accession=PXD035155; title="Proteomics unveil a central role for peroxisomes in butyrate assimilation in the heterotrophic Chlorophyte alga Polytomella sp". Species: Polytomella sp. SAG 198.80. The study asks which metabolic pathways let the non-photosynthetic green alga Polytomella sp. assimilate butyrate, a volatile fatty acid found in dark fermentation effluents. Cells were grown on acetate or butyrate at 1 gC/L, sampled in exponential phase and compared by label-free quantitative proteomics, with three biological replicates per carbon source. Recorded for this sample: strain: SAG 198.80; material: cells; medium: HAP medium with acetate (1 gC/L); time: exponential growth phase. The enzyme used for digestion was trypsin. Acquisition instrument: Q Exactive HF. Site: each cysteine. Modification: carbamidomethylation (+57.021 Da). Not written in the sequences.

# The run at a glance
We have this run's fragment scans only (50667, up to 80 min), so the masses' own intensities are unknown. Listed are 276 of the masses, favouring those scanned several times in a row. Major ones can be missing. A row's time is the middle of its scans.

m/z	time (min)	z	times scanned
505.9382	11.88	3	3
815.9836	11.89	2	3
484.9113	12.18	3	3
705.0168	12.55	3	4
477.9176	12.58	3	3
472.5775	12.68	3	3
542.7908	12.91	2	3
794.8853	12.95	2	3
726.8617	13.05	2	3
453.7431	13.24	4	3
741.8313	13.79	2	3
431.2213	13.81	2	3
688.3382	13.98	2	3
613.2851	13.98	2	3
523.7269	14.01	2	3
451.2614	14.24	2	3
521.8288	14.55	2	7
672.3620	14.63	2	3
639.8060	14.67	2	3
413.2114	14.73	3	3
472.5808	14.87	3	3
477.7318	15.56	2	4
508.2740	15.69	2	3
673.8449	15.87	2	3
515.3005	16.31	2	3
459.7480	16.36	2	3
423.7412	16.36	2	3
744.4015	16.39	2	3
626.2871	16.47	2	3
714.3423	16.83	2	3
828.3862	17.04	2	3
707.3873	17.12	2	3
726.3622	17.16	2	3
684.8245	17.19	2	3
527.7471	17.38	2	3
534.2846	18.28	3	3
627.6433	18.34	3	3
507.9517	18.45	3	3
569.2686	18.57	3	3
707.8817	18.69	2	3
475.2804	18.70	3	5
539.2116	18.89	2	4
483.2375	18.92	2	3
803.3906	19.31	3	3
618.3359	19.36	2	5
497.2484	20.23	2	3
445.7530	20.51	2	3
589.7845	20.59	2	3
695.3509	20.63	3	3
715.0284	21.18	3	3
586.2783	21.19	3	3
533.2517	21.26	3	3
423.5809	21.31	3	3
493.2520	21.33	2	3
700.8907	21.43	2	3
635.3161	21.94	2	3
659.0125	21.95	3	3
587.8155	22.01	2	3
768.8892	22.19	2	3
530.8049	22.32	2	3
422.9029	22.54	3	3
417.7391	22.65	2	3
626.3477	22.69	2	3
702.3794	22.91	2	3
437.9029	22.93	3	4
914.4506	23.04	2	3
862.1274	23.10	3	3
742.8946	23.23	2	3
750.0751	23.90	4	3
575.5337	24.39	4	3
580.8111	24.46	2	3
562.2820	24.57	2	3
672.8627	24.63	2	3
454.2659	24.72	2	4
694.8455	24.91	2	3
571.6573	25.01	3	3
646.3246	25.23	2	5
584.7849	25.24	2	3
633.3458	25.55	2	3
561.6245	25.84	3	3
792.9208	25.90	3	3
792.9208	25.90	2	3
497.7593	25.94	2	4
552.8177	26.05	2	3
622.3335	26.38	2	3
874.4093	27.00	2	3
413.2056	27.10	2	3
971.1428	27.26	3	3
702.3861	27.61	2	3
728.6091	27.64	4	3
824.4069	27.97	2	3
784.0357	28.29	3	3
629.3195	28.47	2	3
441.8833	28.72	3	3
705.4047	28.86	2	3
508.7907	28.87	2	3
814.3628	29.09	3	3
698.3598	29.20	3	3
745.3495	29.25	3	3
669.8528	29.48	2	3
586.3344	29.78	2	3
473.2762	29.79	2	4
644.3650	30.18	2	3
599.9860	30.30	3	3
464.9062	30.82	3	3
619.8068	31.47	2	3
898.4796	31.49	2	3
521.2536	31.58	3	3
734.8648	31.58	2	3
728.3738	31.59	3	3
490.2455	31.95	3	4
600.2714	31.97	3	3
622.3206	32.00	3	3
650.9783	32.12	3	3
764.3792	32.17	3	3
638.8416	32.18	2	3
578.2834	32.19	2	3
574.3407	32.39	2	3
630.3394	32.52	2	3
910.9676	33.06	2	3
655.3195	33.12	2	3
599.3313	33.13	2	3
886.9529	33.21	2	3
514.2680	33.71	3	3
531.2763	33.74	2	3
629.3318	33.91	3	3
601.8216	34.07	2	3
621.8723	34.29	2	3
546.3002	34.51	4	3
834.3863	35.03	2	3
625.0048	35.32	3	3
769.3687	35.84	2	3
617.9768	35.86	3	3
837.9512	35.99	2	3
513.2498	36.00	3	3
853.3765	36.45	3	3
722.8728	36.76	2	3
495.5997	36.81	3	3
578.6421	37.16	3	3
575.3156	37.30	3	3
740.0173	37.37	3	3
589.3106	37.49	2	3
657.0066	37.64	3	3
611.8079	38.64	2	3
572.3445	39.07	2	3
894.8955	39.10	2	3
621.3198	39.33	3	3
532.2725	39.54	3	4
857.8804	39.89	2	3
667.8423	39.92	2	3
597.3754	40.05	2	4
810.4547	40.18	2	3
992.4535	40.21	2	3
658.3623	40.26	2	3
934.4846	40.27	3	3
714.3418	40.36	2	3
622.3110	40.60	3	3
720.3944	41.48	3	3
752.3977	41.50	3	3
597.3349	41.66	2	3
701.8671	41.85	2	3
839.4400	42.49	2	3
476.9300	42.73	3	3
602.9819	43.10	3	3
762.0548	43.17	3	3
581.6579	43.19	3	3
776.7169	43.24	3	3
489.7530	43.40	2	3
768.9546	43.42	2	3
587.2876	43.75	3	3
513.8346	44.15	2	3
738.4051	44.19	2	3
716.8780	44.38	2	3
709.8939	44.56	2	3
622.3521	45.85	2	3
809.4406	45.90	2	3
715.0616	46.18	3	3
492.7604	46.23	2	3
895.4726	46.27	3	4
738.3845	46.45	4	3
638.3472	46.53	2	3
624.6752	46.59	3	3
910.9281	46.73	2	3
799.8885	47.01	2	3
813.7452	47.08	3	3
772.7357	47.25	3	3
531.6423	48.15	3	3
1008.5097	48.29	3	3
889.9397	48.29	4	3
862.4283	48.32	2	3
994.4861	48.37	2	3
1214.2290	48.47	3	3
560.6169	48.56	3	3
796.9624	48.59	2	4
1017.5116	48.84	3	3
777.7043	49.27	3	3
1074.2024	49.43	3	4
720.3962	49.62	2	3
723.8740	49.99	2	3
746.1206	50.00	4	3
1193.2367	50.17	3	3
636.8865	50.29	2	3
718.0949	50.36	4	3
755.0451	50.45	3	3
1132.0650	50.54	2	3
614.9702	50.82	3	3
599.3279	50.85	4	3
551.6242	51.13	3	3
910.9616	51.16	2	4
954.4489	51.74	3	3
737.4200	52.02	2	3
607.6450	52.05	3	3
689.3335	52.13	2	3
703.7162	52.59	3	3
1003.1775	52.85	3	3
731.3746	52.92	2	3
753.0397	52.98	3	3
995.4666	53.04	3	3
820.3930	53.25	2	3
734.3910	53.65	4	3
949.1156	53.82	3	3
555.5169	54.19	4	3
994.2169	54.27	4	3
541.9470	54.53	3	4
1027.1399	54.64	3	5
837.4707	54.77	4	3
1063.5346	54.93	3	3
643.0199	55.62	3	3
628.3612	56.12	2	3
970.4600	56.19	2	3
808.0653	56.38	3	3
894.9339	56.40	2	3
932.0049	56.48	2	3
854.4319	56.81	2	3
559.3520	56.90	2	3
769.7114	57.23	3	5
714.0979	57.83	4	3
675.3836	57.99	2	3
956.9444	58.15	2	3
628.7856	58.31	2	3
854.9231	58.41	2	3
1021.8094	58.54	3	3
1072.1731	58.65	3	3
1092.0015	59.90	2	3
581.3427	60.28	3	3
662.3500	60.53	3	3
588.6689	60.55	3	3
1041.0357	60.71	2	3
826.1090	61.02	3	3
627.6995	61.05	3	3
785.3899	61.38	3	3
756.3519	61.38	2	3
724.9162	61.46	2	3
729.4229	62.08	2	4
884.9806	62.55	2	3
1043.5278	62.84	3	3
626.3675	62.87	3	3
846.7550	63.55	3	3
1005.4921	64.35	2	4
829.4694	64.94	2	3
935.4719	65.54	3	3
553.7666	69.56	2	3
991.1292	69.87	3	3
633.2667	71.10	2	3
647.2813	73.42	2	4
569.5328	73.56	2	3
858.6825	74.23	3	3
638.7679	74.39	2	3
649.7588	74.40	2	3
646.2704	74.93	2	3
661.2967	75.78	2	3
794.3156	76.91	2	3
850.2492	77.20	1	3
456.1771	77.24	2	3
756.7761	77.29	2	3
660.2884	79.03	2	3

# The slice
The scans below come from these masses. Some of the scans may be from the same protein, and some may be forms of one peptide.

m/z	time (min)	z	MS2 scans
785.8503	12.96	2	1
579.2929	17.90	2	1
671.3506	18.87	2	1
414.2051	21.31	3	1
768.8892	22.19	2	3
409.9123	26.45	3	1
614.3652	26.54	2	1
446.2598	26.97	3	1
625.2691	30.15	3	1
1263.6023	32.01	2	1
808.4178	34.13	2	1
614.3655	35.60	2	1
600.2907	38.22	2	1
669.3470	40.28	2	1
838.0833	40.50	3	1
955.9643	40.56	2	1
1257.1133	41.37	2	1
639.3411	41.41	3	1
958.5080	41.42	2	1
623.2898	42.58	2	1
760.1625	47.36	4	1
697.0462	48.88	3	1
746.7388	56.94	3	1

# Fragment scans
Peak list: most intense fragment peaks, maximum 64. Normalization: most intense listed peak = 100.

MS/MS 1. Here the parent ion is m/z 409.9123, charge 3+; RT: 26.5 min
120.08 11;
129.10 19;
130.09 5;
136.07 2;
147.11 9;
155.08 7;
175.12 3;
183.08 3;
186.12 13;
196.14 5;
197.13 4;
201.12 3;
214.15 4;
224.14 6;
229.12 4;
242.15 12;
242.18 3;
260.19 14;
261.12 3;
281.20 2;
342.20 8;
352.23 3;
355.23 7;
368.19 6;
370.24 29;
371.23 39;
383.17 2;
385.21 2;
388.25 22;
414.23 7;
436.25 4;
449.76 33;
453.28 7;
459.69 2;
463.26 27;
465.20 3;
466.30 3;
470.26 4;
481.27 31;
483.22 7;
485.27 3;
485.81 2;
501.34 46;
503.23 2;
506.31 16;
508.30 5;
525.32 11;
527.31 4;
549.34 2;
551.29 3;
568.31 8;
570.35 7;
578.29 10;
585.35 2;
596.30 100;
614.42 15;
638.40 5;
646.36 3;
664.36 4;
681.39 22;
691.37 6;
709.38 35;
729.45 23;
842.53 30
Top hit: EAGKLDLIQLK
Assignment confidence: near certain
From: Phosphoserine aminotransferase (PPAR00522_LOCUS22059, A0A7S0VRF6, Polytomella parva)
Labelled peaks:
129.10 → y1-18
130.09 → y1-17
147.11 → y1
183.08 → b2-18
186.12 → internal-GK
201.12 → internal-LD-28
214.15 → internal-IQ-28
229.12 → internal-LD
242.15 → internal-IQ
242.18 → y2-18
260.19 → y2
342.20 → internal-LDL
355.23 → internal-LIQ
368.19 → b4-18
370.24 → y3-18
371.23 → y3-17
388.25 → y3
414.23 → internal-GKLD
470.26 → internal-DLIQ
481.27 → b5-18
485.81 → y8^2+
501.34 → y4
596.30 → b6-18
614.42 → y5
709.38 → b7-18
729.45 → y6
842.53 → y7

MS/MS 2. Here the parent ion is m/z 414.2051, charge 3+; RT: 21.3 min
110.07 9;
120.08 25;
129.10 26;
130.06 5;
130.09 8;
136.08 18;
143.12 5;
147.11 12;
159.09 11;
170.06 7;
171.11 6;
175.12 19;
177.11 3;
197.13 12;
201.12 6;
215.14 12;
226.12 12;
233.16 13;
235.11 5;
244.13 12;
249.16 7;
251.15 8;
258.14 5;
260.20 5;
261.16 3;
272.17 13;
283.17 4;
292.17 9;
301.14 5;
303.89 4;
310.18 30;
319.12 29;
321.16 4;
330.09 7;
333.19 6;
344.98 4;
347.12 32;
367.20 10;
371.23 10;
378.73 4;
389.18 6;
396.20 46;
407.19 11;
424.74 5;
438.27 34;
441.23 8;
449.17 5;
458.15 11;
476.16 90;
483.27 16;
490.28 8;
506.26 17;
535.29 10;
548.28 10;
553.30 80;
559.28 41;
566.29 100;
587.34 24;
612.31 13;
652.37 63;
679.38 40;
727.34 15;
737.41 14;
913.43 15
Top hit: CWEIVDKYK
Assignment confidence: near certain
From: acetate--CoA ligase (PPAR00522_LOCUS4454, A0A7S0USI9, Polytomella parva)
Labelled peaks:
129.10 → y1-18
130.09 → y1-17
136.08 → imm. Y
147.11 → y1
159.09 → imm. W
244.13 → internal-DK
292.17 → y2-18
310.18 → y2
319.12 → a2
347.12 → b2
407.19 → internal-DKY
438.27 → y3
458.15 → b3-18
476.16 → b3
506.26 → internal-VDKY
535.29 → y4-18
553.30 → y4
652.37 → y5
913.43 → b7-18

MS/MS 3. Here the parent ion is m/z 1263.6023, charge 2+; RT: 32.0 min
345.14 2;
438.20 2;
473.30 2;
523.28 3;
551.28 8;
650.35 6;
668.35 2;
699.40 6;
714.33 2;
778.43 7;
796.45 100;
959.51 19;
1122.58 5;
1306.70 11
Top hit: TQDETSATQEQALYYPPENIVK via the M+1 peak
Assignment confidence: very likely
From: acetate--CoA ligase (PPAR00522_LOCUS4454, A0A7S0USI9, Polytomella parva)
Labelled peaks:
345.14 → b3
438.20 → internal-PPEN
473.30 → y4
551.28 → internal-PPENI
650.35 → internal-PPENIV
699.40 → y6
778.43 → y7-18
796.45 → y7
959.51 → y8
1122.58 → y9
1306.70 → y11

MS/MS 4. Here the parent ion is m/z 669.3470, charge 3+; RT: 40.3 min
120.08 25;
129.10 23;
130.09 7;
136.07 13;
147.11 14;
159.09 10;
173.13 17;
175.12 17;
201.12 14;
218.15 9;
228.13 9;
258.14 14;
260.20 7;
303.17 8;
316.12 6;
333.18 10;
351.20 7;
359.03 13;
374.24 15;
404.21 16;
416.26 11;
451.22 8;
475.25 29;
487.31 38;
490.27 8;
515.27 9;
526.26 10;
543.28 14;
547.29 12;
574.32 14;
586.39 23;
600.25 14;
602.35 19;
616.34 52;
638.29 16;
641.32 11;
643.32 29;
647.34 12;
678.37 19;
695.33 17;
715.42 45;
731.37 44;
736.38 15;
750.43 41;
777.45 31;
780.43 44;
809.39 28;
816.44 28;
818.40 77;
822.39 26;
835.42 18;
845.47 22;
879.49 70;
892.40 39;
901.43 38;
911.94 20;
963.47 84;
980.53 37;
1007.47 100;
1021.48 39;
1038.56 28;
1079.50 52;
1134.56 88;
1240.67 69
Top hit: IGAIHSVVFGGFSDEALAGR via the M+3 peak
Assignment confidence: very likely
From: acetate--CoA ligase (PPAR00522_LOCUS4454, A0A7S0USI9, Polytomella parva)
Labelled peaks:
120.08 → imm. F
175.12 → y1
303.17 → y3
416.26 → y4
616.34 → y6
731.37 → y7
777.45 → b8
818.40 → y8
1038.56 → b11
1079.50 → y11

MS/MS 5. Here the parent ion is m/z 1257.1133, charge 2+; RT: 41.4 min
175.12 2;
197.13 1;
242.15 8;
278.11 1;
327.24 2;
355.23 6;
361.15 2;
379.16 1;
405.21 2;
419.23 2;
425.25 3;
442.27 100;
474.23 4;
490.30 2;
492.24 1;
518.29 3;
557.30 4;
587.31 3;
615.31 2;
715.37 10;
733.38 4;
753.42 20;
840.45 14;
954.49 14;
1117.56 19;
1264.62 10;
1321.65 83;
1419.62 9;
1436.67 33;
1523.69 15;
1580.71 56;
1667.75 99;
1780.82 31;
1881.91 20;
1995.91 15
Top hit: AAVLYNTISGSN[Deamidated]GFYNSPVDPAVR
Assignment confidence: near certain
From: Phosphoserine aminotransferase (PPAR00522_LOCUS22059, A0A7S0VRF6, Polytomella parva)
Labelled peaks:
175.12 → y1
197.13 → internal-PV
242.15 → b3
278.11 → internal-YN
327.24 → a4
355.23 → b4
361.15 → internal-YNT-18
379.16 → internal-YNT
425.25 → y4-17
442.27 → y4
490.30 → a5
492.24 → internal-LYNT
518.29 → b5
557.30 → y5
615.31 → b6-17
715.37 → b7-18
733.38 → b7
753.42 → y7
840.45 → y8
954.49 → y9
1117.56 → y10
1264.62 → y11
1321.65 → y12
1436.67 → y13
1523.69 → y14
1580.71 → y15
1667.75 → y16
1995.91 → y19

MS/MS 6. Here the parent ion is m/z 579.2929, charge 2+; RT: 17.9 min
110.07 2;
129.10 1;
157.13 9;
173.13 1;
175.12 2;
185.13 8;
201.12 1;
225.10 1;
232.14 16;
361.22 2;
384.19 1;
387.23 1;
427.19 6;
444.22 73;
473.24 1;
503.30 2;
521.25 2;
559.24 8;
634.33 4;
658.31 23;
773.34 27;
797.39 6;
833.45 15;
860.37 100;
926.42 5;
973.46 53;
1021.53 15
Top hit: AIISDVDPDGR
Assignment confidence: near certain
From: EF-hand domain-containing protein (PPAR00522_LOCUS8307, A0A7S0YEH7, Polytomella parva)
Labelled peaks:
157.13 → a2
173.13 → internal-IS-28
175.12 → y1
185.13 → b2
201.12 → internal-IS
232.14 → y2
427.19 → y4-17
444.22 → y4
559.24 → y5
658.31 → y6
773.34 → y7
860.37 → y8
973.46 → y9

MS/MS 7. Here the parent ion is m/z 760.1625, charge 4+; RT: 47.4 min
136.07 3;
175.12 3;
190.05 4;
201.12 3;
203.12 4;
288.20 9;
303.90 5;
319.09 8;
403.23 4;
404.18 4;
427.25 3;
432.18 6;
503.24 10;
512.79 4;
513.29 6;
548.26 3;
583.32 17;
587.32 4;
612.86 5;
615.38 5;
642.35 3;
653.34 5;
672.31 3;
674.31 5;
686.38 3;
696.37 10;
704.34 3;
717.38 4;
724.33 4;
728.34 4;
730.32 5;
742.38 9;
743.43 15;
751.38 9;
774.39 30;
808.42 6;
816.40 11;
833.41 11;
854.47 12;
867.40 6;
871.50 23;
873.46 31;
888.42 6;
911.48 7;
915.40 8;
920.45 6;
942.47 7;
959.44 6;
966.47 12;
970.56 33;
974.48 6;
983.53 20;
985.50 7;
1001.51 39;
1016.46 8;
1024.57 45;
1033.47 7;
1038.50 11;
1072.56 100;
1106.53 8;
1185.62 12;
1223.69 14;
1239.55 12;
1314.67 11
Top hit: IATKEEKELGDVSTLAEPGVVQQLVDLR
Assignment confidence: very likely
From: acetate--CoA ligase (PPAR00522_LOCUS4454, A0A7S0USI9, Polytomella parva)
Labelled peaks:
175.12 → y1
288.20 → y2
403.23 → y3
427.25 → y7-18^2+
512.79 → b9-18^2+
615.38 → y5
742.38 → b14-18^2+
743.43 → y6
751.38 → b14^2+
808.42 → b23^3+
854.47 → y7-17
871.50 → y7
911.48 → b8-18
970.56 → y8
1024.57 → b9-18
1223.69 → y11

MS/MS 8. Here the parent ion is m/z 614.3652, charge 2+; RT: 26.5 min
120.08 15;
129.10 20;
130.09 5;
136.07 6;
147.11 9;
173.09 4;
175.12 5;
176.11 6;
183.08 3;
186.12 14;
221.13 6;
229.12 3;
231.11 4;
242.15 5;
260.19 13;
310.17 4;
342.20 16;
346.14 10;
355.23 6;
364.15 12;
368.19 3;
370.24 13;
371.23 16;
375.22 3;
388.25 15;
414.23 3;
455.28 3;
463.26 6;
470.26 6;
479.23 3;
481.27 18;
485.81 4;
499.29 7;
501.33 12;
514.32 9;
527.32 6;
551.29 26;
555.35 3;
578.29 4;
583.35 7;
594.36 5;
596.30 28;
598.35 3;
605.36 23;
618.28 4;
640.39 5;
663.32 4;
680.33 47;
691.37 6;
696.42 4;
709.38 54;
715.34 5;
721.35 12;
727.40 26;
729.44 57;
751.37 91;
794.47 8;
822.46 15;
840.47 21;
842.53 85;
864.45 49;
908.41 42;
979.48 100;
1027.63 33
Same neutral mass as scan 1, at another charge and at about the same time. Shared peaks include that scan's y1, y2, y3, y4, y6, y7 and y8^2+.
Top hit: EAGKLDLIQLK
Assignment confidence: near certain
From: Phosphoserine aminotransferase (PPAR00522_LOCUS22059, A0A7S0VRF6, Polytomella parva)
Labelled peaks:
129.10 → y1-18
130.09 → y1-17
147.11 → y1
173.09 → a2
183.08 → b2-18
186.12 → internal-GK
229.12 → internal-LD
242.15 → internal-IQ
260.19 → y2
342.20 → internal-LDL
355.23 → internal-LIQ
368.19 → b4-18
370.24 → y3-18
371.23 → y3-17
388.25 → y3
414.23 → internal-GKLD
455.28 → internal-LDLI
470.26 → internal-DLIQ
481.27 → b5-18
485.81 → y8^2+
499.29 → b5
501.33 → y4
514.32 → y9^2+
596.30 → b6-18
605.36 → p-18^2+
709.38 → b7-18
727.40 → b7
729.44 → y6
822.46 → b8-18
840.47 → b8
842.53 → y7
1027.63 → y9

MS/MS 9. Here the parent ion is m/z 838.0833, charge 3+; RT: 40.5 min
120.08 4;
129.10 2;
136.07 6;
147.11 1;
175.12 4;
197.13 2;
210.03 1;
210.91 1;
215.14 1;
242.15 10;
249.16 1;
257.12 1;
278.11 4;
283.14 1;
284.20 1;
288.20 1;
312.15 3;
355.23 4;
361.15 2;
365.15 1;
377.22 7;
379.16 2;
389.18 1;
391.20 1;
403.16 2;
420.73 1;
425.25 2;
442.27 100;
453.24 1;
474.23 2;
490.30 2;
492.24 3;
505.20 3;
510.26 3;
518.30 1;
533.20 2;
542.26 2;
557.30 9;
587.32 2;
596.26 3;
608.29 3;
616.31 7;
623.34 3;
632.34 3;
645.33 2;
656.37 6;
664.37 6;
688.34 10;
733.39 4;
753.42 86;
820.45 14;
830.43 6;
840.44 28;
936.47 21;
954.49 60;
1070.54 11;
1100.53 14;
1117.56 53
Relative to scan 5, this peptide measures about 0.98 Da lighter. The peaks in common include scan 5's b7, y1, y4, y5, y7, y8, y9 and y10.
Top hit: AAVLYNTISGSNGFYNSPVDPAVR
Assignment confidence: near certain
From: Phosphoserine aminotransferase (PPAR00522_LOCUS22059, A0A7S0VRF6, Polytomella parva)
Labelled peaks:
120.08 → imm. F
136.07 → imm. Y
175.12 → y1
197.13 → internal-PV
215.14 → internal-TI
242.15 → b3
278.11 → internal-YN
284.20 → internal-AVL
312.15 → internal-PVD
355.23 → b4
365.15 → internal-YNS
377.22 → y7^2+
420.73 → y8^2+
425.25 → y4-17
442.27 → y4
490.30 → a5
492.24 → internal-LYNT
518.30 → b5
557.30 → y5
632.34 → b6
656.37 → y6
733.39 → b7
753.42 → y7
840.44 → y8
936.47 → y9-18
954.49 → y9
1100.53 → y10-17
1117.56 → y10

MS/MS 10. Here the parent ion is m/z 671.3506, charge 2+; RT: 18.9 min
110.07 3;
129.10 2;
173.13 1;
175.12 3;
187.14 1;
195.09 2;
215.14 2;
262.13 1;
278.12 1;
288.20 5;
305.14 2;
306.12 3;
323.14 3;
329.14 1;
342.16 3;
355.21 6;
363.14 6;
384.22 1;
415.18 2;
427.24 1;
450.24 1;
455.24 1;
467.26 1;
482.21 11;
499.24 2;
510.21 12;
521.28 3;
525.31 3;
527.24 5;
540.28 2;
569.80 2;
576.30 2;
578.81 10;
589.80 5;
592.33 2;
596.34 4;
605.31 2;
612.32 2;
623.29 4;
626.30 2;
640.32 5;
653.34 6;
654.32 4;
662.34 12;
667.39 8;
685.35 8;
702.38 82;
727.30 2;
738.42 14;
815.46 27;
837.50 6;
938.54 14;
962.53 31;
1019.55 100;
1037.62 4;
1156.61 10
Top hit: QGHGFIPTSELR
Assignment confidence: near certain
From: EF-hand domain-containing protein (PPAR00522_LOCUS8307, A0A7S0YEH7, Polytomella parva)
Labelled peaks:
110.07 → imm. H
175.12 → y1
195.09 → internal-GH
288.20 → y2
305.14 → b3-18
306.12 → b3-17
323.14 → b3
342.16 → internal-HGF
363.14 → b4-17
415.18 → internal-PTSE
455.24 → internal-HGFI
499.24 → a5
510.21 → b5-17
527.24 → b5
569.80 → y10-18^2+
578.81 → y10^2+
612.32 → a6
623.29 → b6-17
640.32 → b6
662.34 → p-18^2+
685.35 → y6-17
702.38 → y6
815.46 → y7
962.53 → y8
1019.55 → y9
1156.61 → y10
Probable co-eluting peptide: LTSSASQSGSAVTVAAAAVHAK [z=3] - b2 215.14, y3 355.21, y5 525.31, y7 667.39, y8 738.42, y9 837.50, y10 938.54

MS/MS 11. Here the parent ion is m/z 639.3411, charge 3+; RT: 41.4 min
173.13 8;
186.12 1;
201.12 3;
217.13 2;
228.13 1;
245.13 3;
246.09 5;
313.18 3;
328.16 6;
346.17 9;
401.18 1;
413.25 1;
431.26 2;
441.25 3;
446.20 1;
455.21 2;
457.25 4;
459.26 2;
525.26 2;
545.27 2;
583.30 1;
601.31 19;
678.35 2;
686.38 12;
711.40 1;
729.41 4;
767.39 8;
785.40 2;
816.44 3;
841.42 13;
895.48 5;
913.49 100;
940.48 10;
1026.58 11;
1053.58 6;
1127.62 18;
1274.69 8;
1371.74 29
Top hit: SLMNVPFTIPSKPDLEK
Assignment confidence: near certain
From: Phosphoserine aminotransferase (PPAR00522_LOCUS22059, A0A7S0VRF6, Polytomella parva)
Labelled peaks:
173.13 → a2
201.12 → b2
217.13 → internal-PF-28
245.13 → internal-PF
246.09 → internal-MN
313.18 → internal-PSK
328.16 → internal-PFT-18
346.17 → internal-PFT
446.20 → b4
455.21 → internal-PDLE
457.25 → y8^2+
459.26 → internal-PFTI
525.26 → internal-PSKPD
545.27 → b5
583.30 → y5-18
601.31 → y5
686.38 → y12^2+
711.40 → y6-18
729.41 → y6
816.44 → y7
895.48 → y8-18
913.49 → y8
1026.58 → y9
1127.62 → y10
1274.69 → y11
1371.74 → y12

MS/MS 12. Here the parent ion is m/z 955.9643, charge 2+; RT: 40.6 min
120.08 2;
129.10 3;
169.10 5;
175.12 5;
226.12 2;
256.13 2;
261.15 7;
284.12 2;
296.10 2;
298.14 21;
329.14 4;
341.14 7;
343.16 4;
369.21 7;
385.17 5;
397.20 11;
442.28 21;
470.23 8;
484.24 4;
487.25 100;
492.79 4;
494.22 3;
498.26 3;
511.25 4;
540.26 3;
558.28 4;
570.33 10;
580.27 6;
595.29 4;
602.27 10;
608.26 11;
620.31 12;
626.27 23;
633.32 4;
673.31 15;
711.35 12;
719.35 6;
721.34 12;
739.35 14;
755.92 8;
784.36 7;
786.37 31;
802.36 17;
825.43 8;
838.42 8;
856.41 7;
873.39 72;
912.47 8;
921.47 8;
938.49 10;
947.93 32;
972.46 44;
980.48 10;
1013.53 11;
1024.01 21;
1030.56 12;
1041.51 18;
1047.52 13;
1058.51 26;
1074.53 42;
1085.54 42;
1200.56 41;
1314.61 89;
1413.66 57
Top hit: LSPAEVNDLVAEADPENK
Assignment confidence: near certain
From: EF-hand domain-containing protein (PPAR00522_LOCUS8307, A0A7S0YEH7, Polytomella parva)
Labelled peaks:
129.10 → y1-18
169.10 → internal-PA
256.13 → internal-SPA
261.15 → y2
284.12 → internal-ADP
298.14 → internal-PAE
329.14 → internal-VND
341.14 → internal-PEN
343.16 → internal-EVN
369.21 → b4
385.17 → internal-SPAE
397.20 → internal-PAEV
470.23 → y4-17
487.25 → y4
498.26 → b5
511.25 → internal-PAEVN
602.27 → y5
626.27 → internal-PAEVND
673.31 → y6
711.35 → b7
784.36 → y7-18
802.36 → y7
873.39 → y8
921.47 → b9-18
972.46 → y9
1085.54 → y10
1200.56 → y11
1314.61 → y12
1413.66 → y13

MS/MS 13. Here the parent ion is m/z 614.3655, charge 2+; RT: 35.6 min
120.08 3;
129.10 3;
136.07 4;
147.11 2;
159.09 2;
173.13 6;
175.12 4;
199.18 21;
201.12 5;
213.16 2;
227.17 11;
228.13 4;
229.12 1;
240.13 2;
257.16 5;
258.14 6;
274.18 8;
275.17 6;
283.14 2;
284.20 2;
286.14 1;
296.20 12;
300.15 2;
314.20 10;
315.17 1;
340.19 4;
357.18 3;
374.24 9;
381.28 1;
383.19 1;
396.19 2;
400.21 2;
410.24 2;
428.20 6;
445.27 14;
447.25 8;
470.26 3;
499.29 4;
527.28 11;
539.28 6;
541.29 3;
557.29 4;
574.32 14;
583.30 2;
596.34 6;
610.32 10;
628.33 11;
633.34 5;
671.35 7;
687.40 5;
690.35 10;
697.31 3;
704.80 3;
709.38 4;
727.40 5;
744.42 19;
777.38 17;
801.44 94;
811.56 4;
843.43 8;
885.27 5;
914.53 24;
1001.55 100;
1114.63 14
Top hit: LLSLGGLEAVQK
Assignment confidence: near certain
From: Phosphoserine aminotransferase (PPAR00522_LOCUS22059, A0A7S0VRF6, Polytomella parva)
Labelled peaks:
129.10 → y1-18
147.11 → y1
173.13 → internal-LS-28
199.18 → a2
201.12 → internal-LS
227.17 → b2
228.13 → internal-VQ
257.16 → y2-18
258.14 → y2-17
275.17 → y2
296.20 → b3-18
300.15 → internal-GLE
314.20 → b3
315.17 → internal-SLGG
357.18 → internal-GGLE
374.24 → y3
445.27 → y4
557.29 → y5-17
574.32 → y5
687.40 → y6
727.40 → y7-17
744.42 → y7
801.44 → y8
914.53 → y9
1001.55 → y10
1114.63 → y11

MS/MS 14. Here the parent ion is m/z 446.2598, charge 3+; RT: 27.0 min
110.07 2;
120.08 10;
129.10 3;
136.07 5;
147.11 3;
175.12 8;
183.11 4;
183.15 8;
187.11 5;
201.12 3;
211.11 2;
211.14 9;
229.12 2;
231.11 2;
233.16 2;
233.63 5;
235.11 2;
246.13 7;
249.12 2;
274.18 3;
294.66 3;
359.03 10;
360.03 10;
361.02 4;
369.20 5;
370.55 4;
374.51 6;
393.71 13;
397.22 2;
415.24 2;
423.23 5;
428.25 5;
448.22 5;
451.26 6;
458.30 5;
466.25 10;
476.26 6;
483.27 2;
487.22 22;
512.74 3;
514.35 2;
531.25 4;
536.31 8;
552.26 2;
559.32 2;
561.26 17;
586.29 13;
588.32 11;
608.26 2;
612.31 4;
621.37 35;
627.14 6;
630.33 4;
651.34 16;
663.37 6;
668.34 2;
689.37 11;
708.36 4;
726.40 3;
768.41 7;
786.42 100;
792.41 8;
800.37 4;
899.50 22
Top hit: LNPIIPTHYIR
Assignment confidence: near certain
From: Uncharacterized protein (PPAR00522_LOCUS8272, A0A7S0UXB1, Polytomella parva)
Labelled peaks:
110.07 → imm. H
136.07 → imm. Y
175.12 → y1
211.11 → b2-17
294.66 → y4^2+
370.55 → y9^3+
393.71 → y6^2+
451.26 → y3
588.32 → y4
612.31 → internal-PTHYI
689.37 → y5
768.41 → y6-18
786.42 → y6
899.50 → y7

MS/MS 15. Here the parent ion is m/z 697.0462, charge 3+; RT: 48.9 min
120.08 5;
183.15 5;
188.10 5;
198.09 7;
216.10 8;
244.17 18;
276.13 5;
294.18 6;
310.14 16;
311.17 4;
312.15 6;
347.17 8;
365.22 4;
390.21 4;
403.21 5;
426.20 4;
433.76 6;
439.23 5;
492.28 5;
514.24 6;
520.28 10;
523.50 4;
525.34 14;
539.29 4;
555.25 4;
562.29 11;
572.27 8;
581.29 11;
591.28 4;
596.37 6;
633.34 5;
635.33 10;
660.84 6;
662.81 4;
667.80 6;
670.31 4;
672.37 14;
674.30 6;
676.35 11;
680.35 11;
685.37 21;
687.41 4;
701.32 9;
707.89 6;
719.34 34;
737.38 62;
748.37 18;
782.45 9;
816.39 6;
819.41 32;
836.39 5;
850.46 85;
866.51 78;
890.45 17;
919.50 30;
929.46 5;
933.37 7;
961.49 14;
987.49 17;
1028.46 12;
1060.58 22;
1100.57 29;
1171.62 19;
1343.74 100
Top hit: NTIGAFAAPDVIHWAPALPK
Assignment confidence: very likely
From: acetate--CoA ligase (PPAR00522_LOCUS4454, A0A7S0USI9, Polytomella parva)
Labelled peaks:
120.08 → imm. F
188.10 → a2
198.09 → b2-18
216.10 → b2
244.17 → y2
276.13 → internal-GAF
311.17 → b3-18
312.15 → b3-17
347.17 → internal-GAFA
439.23 → b5-18
525.34 → y5
596.37 → y6
672.37 → y12^2+
707.89 → y13^2+
748.37 → internal-PDVIHW
782.45 → y7
919.50 → y8
1343.74 → y12
Probable co-eluting peptide: FSGVEQAPPDPILGVSEAFK [z=3] - y2 294.18, y3 365.22, y5 581.29, b7 719.34, y7 737.38, b8 816.39, y8 850.46, b10 1028.46

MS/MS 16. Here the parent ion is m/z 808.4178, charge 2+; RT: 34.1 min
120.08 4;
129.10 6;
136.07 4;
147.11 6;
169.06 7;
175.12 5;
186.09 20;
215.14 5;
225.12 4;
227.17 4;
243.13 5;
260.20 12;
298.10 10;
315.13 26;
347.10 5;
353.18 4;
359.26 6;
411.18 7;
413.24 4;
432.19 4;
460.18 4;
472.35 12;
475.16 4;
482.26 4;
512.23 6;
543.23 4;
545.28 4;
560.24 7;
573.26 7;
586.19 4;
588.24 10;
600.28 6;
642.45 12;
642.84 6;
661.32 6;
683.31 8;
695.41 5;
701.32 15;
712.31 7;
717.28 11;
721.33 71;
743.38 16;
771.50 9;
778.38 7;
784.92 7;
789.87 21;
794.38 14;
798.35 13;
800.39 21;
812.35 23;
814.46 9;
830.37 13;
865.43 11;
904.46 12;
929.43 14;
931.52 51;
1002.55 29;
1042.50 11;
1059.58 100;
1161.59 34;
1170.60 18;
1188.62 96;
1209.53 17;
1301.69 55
Top hit: GQELEGACEGILVIK
Assignment confidence: near certain
From: acetate--CoA ligase (PPAR00522_LOCUS4454, A0A7S0USI9, Polytomella parva)
Labelled peaks:
129.10 → y1-18
147.11 → y1
169.06 → b2-17
186.09 → b2
215.14 → internal-EL-28
225.12 → internal-EL-18
227.17 → internal-IL
243.13 → internal-EL
260.20 → y2
298.10 → b3-17
315.13 → b3
347.10 → internal-CEG
359.26 → y3
411.18 → b4-17
413.24 → internal-EGIL
460.18 → internal-CEGI
472.35 → y4
642.45 → y6
642.84 → y12-17^2+
771.50 → y7
931.52 → y8
1002.55 → y9
1059.58 → y10
1170.60 → y11-18
1188.62 → y11

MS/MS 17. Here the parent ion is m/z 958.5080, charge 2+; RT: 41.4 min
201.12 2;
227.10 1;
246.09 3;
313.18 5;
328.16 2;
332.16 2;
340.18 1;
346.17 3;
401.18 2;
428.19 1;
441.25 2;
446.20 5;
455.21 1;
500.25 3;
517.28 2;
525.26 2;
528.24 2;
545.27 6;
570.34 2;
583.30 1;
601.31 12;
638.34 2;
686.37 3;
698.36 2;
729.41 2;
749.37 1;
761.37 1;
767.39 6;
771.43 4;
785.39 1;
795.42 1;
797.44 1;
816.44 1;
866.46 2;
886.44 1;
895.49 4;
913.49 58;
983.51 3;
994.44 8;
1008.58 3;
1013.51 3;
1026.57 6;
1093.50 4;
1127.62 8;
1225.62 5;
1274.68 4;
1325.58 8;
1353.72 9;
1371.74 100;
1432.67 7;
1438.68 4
The same neutral mass as scan 11, at another charge and at about the same time. Shared peaks include scan 11's y6, y7, y8, y9, y10, y11, y12 and y12^2+.
Top hit: SLMNVPFTIPSKPDLEK
Assignment confidence: near certain
From: Phosphoserine aminotransferase (PPAR00522_LOCUS22059, A0A7S0VRF6, Polytomella parva)
Labelled peaks:
201.12 → b2
246.09 → internal-MN
313.18 → internal-PSK
328.16 → internal-PFT-18
332.16 → b3
346.17 → internal-PFT
428.19 → b4-18
446.20 → b4
455.21 → internal-PDLE
517.28 → a5
525.26 → internal-PSKPD
528.24 → b5-17
545.27 → b5
583.30 → y5-18
601.31 → y5
638.34 → internal-PSKPDL
686.37 → y12^2+
698.36 → b13-17^2+
729.41 → y6
816.44 → y7
895.49 → y8-18
913.49 → y8
1026.57 → y9
1127.62 → y10
1274.68 → y11
1353.72 → y12-18
1371.74 → y12

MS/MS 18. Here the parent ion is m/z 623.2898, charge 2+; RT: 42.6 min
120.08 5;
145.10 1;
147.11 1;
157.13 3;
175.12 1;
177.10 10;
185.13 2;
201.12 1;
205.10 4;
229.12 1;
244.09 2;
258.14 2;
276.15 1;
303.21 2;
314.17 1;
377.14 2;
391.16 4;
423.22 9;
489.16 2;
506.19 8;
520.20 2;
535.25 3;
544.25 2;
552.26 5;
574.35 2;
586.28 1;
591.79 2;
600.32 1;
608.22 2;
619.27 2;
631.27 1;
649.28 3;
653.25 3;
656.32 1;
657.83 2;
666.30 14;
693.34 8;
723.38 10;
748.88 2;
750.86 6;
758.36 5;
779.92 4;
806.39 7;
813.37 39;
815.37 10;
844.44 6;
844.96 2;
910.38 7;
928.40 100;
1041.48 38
Top hit: GFIDFNEFEK
Assignment confidence: near certain
From: EF-hand domain-containing protein (PPAR00522_LOCUS8307, A0A7S0YEH7, Polytomella parva)
Labelled peaks:
120.08 → imm. F
147.11 → y1
177.10 → a2
201.12 → internal-ID-28
205.10 → b2
229.12 → internal-ID
244.09 → internal-NE
258.14 → y2-18
276.15 → y2
377.14 → internal-DFN
391.16 → internal-FNE
423.22 → y3
506.19 → internal-DFNE
520.20 → internal-NEFE
552.26 → y4
649.28 → y5-17
666.30 → y5
813.37 → y6
910.38 → y7-18
928.40 → y7
1041.48 → y8

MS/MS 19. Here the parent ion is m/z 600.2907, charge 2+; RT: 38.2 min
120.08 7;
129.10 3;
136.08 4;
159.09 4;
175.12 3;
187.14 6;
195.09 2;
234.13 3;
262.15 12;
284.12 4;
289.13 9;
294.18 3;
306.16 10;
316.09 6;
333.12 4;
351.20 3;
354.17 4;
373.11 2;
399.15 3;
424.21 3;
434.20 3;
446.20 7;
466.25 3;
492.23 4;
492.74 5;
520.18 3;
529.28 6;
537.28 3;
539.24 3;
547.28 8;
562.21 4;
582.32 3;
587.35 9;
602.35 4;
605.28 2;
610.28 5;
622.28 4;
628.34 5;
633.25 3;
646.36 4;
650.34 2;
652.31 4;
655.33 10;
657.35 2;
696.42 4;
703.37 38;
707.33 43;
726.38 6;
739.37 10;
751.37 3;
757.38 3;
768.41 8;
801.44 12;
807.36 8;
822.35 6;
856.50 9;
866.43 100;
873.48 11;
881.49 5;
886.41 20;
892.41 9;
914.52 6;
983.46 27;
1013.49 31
Top hit: WFYGVIGDSR
Assignment confidence: near certain
From: acetate--CoA ligase (PPAR00522_LOCUS4454, A0A7S0USI9, Polytomella parva)
Labelled peaks:
120.08 → imm. F
136.08 → imm. Y
159.09 → imm. W
175.12 → y1
262.15 → y2
306.16 → a2
434.20 → y4
547.28 → y5
628.34 → y6-18
646.36 → y6
703.37 → y7
866.43 → y8
1013.49 → y9

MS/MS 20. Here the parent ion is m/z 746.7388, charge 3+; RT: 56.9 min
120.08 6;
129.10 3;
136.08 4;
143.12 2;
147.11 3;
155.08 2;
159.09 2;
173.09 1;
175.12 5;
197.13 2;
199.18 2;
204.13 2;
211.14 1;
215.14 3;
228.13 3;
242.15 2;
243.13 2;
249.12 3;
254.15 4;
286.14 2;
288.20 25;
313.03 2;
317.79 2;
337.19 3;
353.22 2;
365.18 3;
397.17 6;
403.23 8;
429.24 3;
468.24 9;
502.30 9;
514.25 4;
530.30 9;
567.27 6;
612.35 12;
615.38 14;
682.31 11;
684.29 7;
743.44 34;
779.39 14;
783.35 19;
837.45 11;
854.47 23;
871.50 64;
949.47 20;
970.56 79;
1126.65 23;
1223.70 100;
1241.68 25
Relative to scan 7, the neutral mass is about 799.43 Da lighter. The peaks in common include scan 7's y1, y2, y3, y5, y6, y7, y8 and y11.
Top hit: ELGDVSTLAEPGVVQQLVDLR
Assignment confidence: near certain
From: acetate--CoA ligase (PPAR00522_LOCUS4454, A0A7S0USI9, Polytomella parva)
Labelled peaks:
155.08 → internal-PG
175.12 → y1
215.14 → a2
228.13 → internal-VQ
242.15 → internal-QL
243.13 → b2
254.15 → internal-PGV
286.14 → internal-LGD
288.20 → y2
397.17 → b4-18
403.23 → y3
502.30 → y4
514.25 → b5
612.35 → y11^2+
615.38 → y5
743.44 → y6
854.47 → y7-17
871.50 → y7
970.56 → y8
1126.65 → y10
1223.70 → y11

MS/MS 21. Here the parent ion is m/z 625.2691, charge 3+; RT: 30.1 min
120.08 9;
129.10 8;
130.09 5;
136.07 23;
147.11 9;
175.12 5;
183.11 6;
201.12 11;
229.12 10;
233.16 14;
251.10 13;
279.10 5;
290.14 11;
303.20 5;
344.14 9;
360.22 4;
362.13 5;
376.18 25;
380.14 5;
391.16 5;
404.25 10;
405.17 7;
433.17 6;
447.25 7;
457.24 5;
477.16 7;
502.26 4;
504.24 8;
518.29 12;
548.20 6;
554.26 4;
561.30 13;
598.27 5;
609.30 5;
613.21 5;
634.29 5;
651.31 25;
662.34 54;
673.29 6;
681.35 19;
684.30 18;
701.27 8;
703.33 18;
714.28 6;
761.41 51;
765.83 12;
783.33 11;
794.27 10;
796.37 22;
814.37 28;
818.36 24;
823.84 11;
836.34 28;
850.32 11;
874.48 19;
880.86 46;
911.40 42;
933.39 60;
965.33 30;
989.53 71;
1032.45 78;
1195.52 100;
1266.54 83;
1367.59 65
Top hit: LDDYTAYVDDYNTGVK plus a sodium ion in place of a proton (+21.982 Da), site not determined
Assignment confidence: very likely
From: Uncharacterized protein (PPAR00522_LOCUS10673, A0A7S0UX02, Polytomella parva)
Labelled peaks:
129.10 → y1-18
130.09 → y1-17
136.07 → imm. Y
147.11 → y1
201.12 → a2
229.12 → b2
251.10 → internal-DY-28
279.10 → internal-DY
303.20 → y3
344.14 → b3
362.13 → internal-DYT-18
380.14 → internal-DYT
404.25 → y4
518.29 → y5
598.27 → y10^2+
681.35 → y6
684.30 → y12^2+
765.83 → y13^2+
818.36 → y7
880.86 → y15^2+
933.39 → y8
1032.45 → y9
1195.52 → y10
1266.54 → y11
1367.59 → y12

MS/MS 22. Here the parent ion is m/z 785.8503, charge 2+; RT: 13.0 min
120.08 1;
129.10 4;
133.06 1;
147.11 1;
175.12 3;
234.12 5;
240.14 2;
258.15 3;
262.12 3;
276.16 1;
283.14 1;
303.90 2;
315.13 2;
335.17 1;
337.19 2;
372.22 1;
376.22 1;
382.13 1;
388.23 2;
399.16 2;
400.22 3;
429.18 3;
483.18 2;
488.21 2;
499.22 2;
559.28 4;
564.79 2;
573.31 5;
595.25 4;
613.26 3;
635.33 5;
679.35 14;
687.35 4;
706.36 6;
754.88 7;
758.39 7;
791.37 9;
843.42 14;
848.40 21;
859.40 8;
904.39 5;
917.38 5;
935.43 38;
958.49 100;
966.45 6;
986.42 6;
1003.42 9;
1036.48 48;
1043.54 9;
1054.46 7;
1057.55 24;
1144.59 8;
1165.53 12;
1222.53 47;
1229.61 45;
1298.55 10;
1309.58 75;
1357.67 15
Top hit: NFSGETSGSMNAGGVR
Assignment confidence: near certain
From: tRNA pseudouridine synthase (PPAR00522_LOCUS3856, A0A7S0URX1, Polytomella parva)
Labelled peaks:
120.08 → imm. F
175.12 → y1
234.12 → a2
262.12 → b2
388.23 → y4
573.31 → y6
791.37 → y8
848.40 → y9
935.43 → y10
1036.48 → y11
1165.53 → y12
1222.53 → y13
1309.58 → y14

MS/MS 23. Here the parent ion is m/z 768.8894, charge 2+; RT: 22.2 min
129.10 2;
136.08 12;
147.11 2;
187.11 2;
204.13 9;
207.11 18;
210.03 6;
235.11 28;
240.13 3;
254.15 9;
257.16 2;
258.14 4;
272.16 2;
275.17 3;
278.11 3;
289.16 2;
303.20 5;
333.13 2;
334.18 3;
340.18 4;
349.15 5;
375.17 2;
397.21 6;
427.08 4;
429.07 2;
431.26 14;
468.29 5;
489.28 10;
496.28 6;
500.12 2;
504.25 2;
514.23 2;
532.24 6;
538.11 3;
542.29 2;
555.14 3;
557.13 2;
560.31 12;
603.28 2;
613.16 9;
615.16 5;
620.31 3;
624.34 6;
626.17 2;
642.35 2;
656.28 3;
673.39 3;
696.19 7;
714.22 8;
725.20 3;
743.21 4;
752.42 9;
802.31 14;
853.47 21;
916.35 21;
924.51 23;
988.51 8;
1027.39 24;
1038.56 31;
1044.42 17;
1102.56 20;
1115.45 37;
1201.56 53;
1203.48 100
Top hit: ASIYNAM[Oxidation]PLEGVQK
Assignment confidence: near certain
From: Phosphoserine aminotransferase (PPAR00522_LOCUS22059, A0A7S0VRF6, Polytomella parva)
Labelled peaks:
129.10 → y1-18
136.08 → imm. Y
147.11 → y1
254.15 → b3-18
257.16 → y2-18
258.14 → y2-17
272.16 → b3
275.17 → y2
431.26 → y4
532.24 → b5-17
542.29 → y5-18
560.31 → y5
603.28 → b6-17
620.31 → b6
673.39 → y6
853.47 → y8-64
924.51 → y9-64
988.51 → y9
1038.56 → y10-64
1102.56 → y10

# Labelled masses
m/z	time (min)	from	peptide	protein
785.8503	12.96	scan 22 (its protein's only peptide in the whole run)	NFSGETSGSMNAGGVR	tRNA pseudouridine synthase (A0A7S0URX1) (rests on one peptide)
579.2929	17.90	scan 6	AIISDVDPDGR	EF-hand domain-containing protein (A0A7S0YEH7)
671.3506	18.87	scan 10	QGHGFIPTSELR	EF-hand domain-containing protein (A0A7S0YEH7)
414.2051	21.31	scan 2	CWEIVDKYK	acetate--CoA ligase (A0A7S0USI9)
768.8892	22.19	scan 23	ASIYNAM[Oxidation]PLEGVQK	Phosphoserine aminotransferase (A0A7S0VRF6)
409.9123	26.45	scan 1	EAGKLDLIQLK	Phosphoserine aminotransferase (A0A7S0VRF6)
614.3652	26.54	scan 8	EAGKLDLIQLK	Phosphoserine aminotransferase (A0A7S0VRF6)
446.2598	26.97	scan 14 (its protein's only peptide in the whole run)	LNPIIPTHYIR	Uncharacterized protein (A0A7S0UXB1) (rests on one peptide)
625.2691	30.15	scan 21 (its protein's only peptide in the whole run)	LDDYTAYVDDYNTGVK, carrying a sodium ion in place of a proton (+21.982 Da) at an undetermined site	Uncharacterized protein (A0A7S0UX02) (rests on one peptide)
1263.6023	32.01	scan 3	TQDETSATQEQALYYPPENIVK via the M+1 peak	acetate--CoA ligase (A0A7S0USI9)
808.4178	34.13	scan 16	GQELEGACEGILVIK	acetate--CoA ligase (A0A7S0USI9)
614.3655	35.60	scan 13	LLSLGGLEAVQK	Phosphoserine aminotransferase (A0A7S0VRF6)
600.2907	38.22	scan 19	WFYGVIGDSR	acetate--CoA ligase (A0A7S0USI9)
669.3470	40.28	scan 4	IGAIHSVVFGGFSDEALAGR via the M+3 peak	acetate--CoA ligase (A0A7S0USI9)
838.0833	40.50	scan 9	AAVLYNTISGSNGFYNSPVDPAVR	Phosphoserine aminotransferase (A0A7S0VRF6)
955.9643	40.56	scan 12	LSPAEVNDLVAEADPENK	EF-hand domain-containing protein (A0A7S0YEH7)
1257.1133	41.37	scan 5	AAVLYNTISGSN[Deamidated]GFYNSPVDPAVR	Phosphoserine aminotransferase (A0A7S0VRF6)
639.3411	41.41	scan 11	SLMNVPFTIPSKPDLEK	Phosphoserine aminotransferase (A0A7S0VRF6)
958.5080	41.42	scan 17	SLMNVPFTIPSKPDLEK	Phosphoserine aminotransferase (A0A7S0VRF6)
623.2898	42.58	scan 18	GFIDFNEFEK	EF-hand domain-containing protein (A0A7S0YEH7)
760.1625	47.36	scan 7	IATKEEKELGDVSTLAEPGVVQQLVDLR	acetate--CoA ligase (A0A7S0USI9)
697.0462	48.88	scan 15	NTIGAFAAPDVIHWAPALPK	acetate--CoA ligase (A0A7S0USI9)
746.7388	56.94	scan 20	ELGDVSTLAEPGVVQQLVDLR	acetate--CoA ligase (A0A7S0USI9)

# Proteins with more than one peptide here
- Scans 1, 5, 8, 9, 11, 13, 17 and 23: 5 peptides of Phosphoserine aminotransferase (PPAR00522_LOCUS22059, A0A7S0VRF6, Polytomella parva). These scans cover residues 284-295, 301-341, 346-356 and 366-379 of its 392 residues.
- Scans 2, 3, 4, 7, 15, 16, 19 and 20: 8 peptides of acetate--CoA ligase (PPAR00522_LOCUS4454, A0A7S0USI9, Polytomella parva). These scans cover residues 2-23, 168-187, 370-378, 425-434, 481-495, 613-632 and 646-673 of its 675 residues.
- Scans 6, 10, 12 and 18: 4 peptides of EF-hand domain-containing protein (PPAR00522_LOCUS8307, A0A7S0YEH7, Polytomella parva). These scans cover residues 46-66, 91-102 and 112-129 of its 144 residues.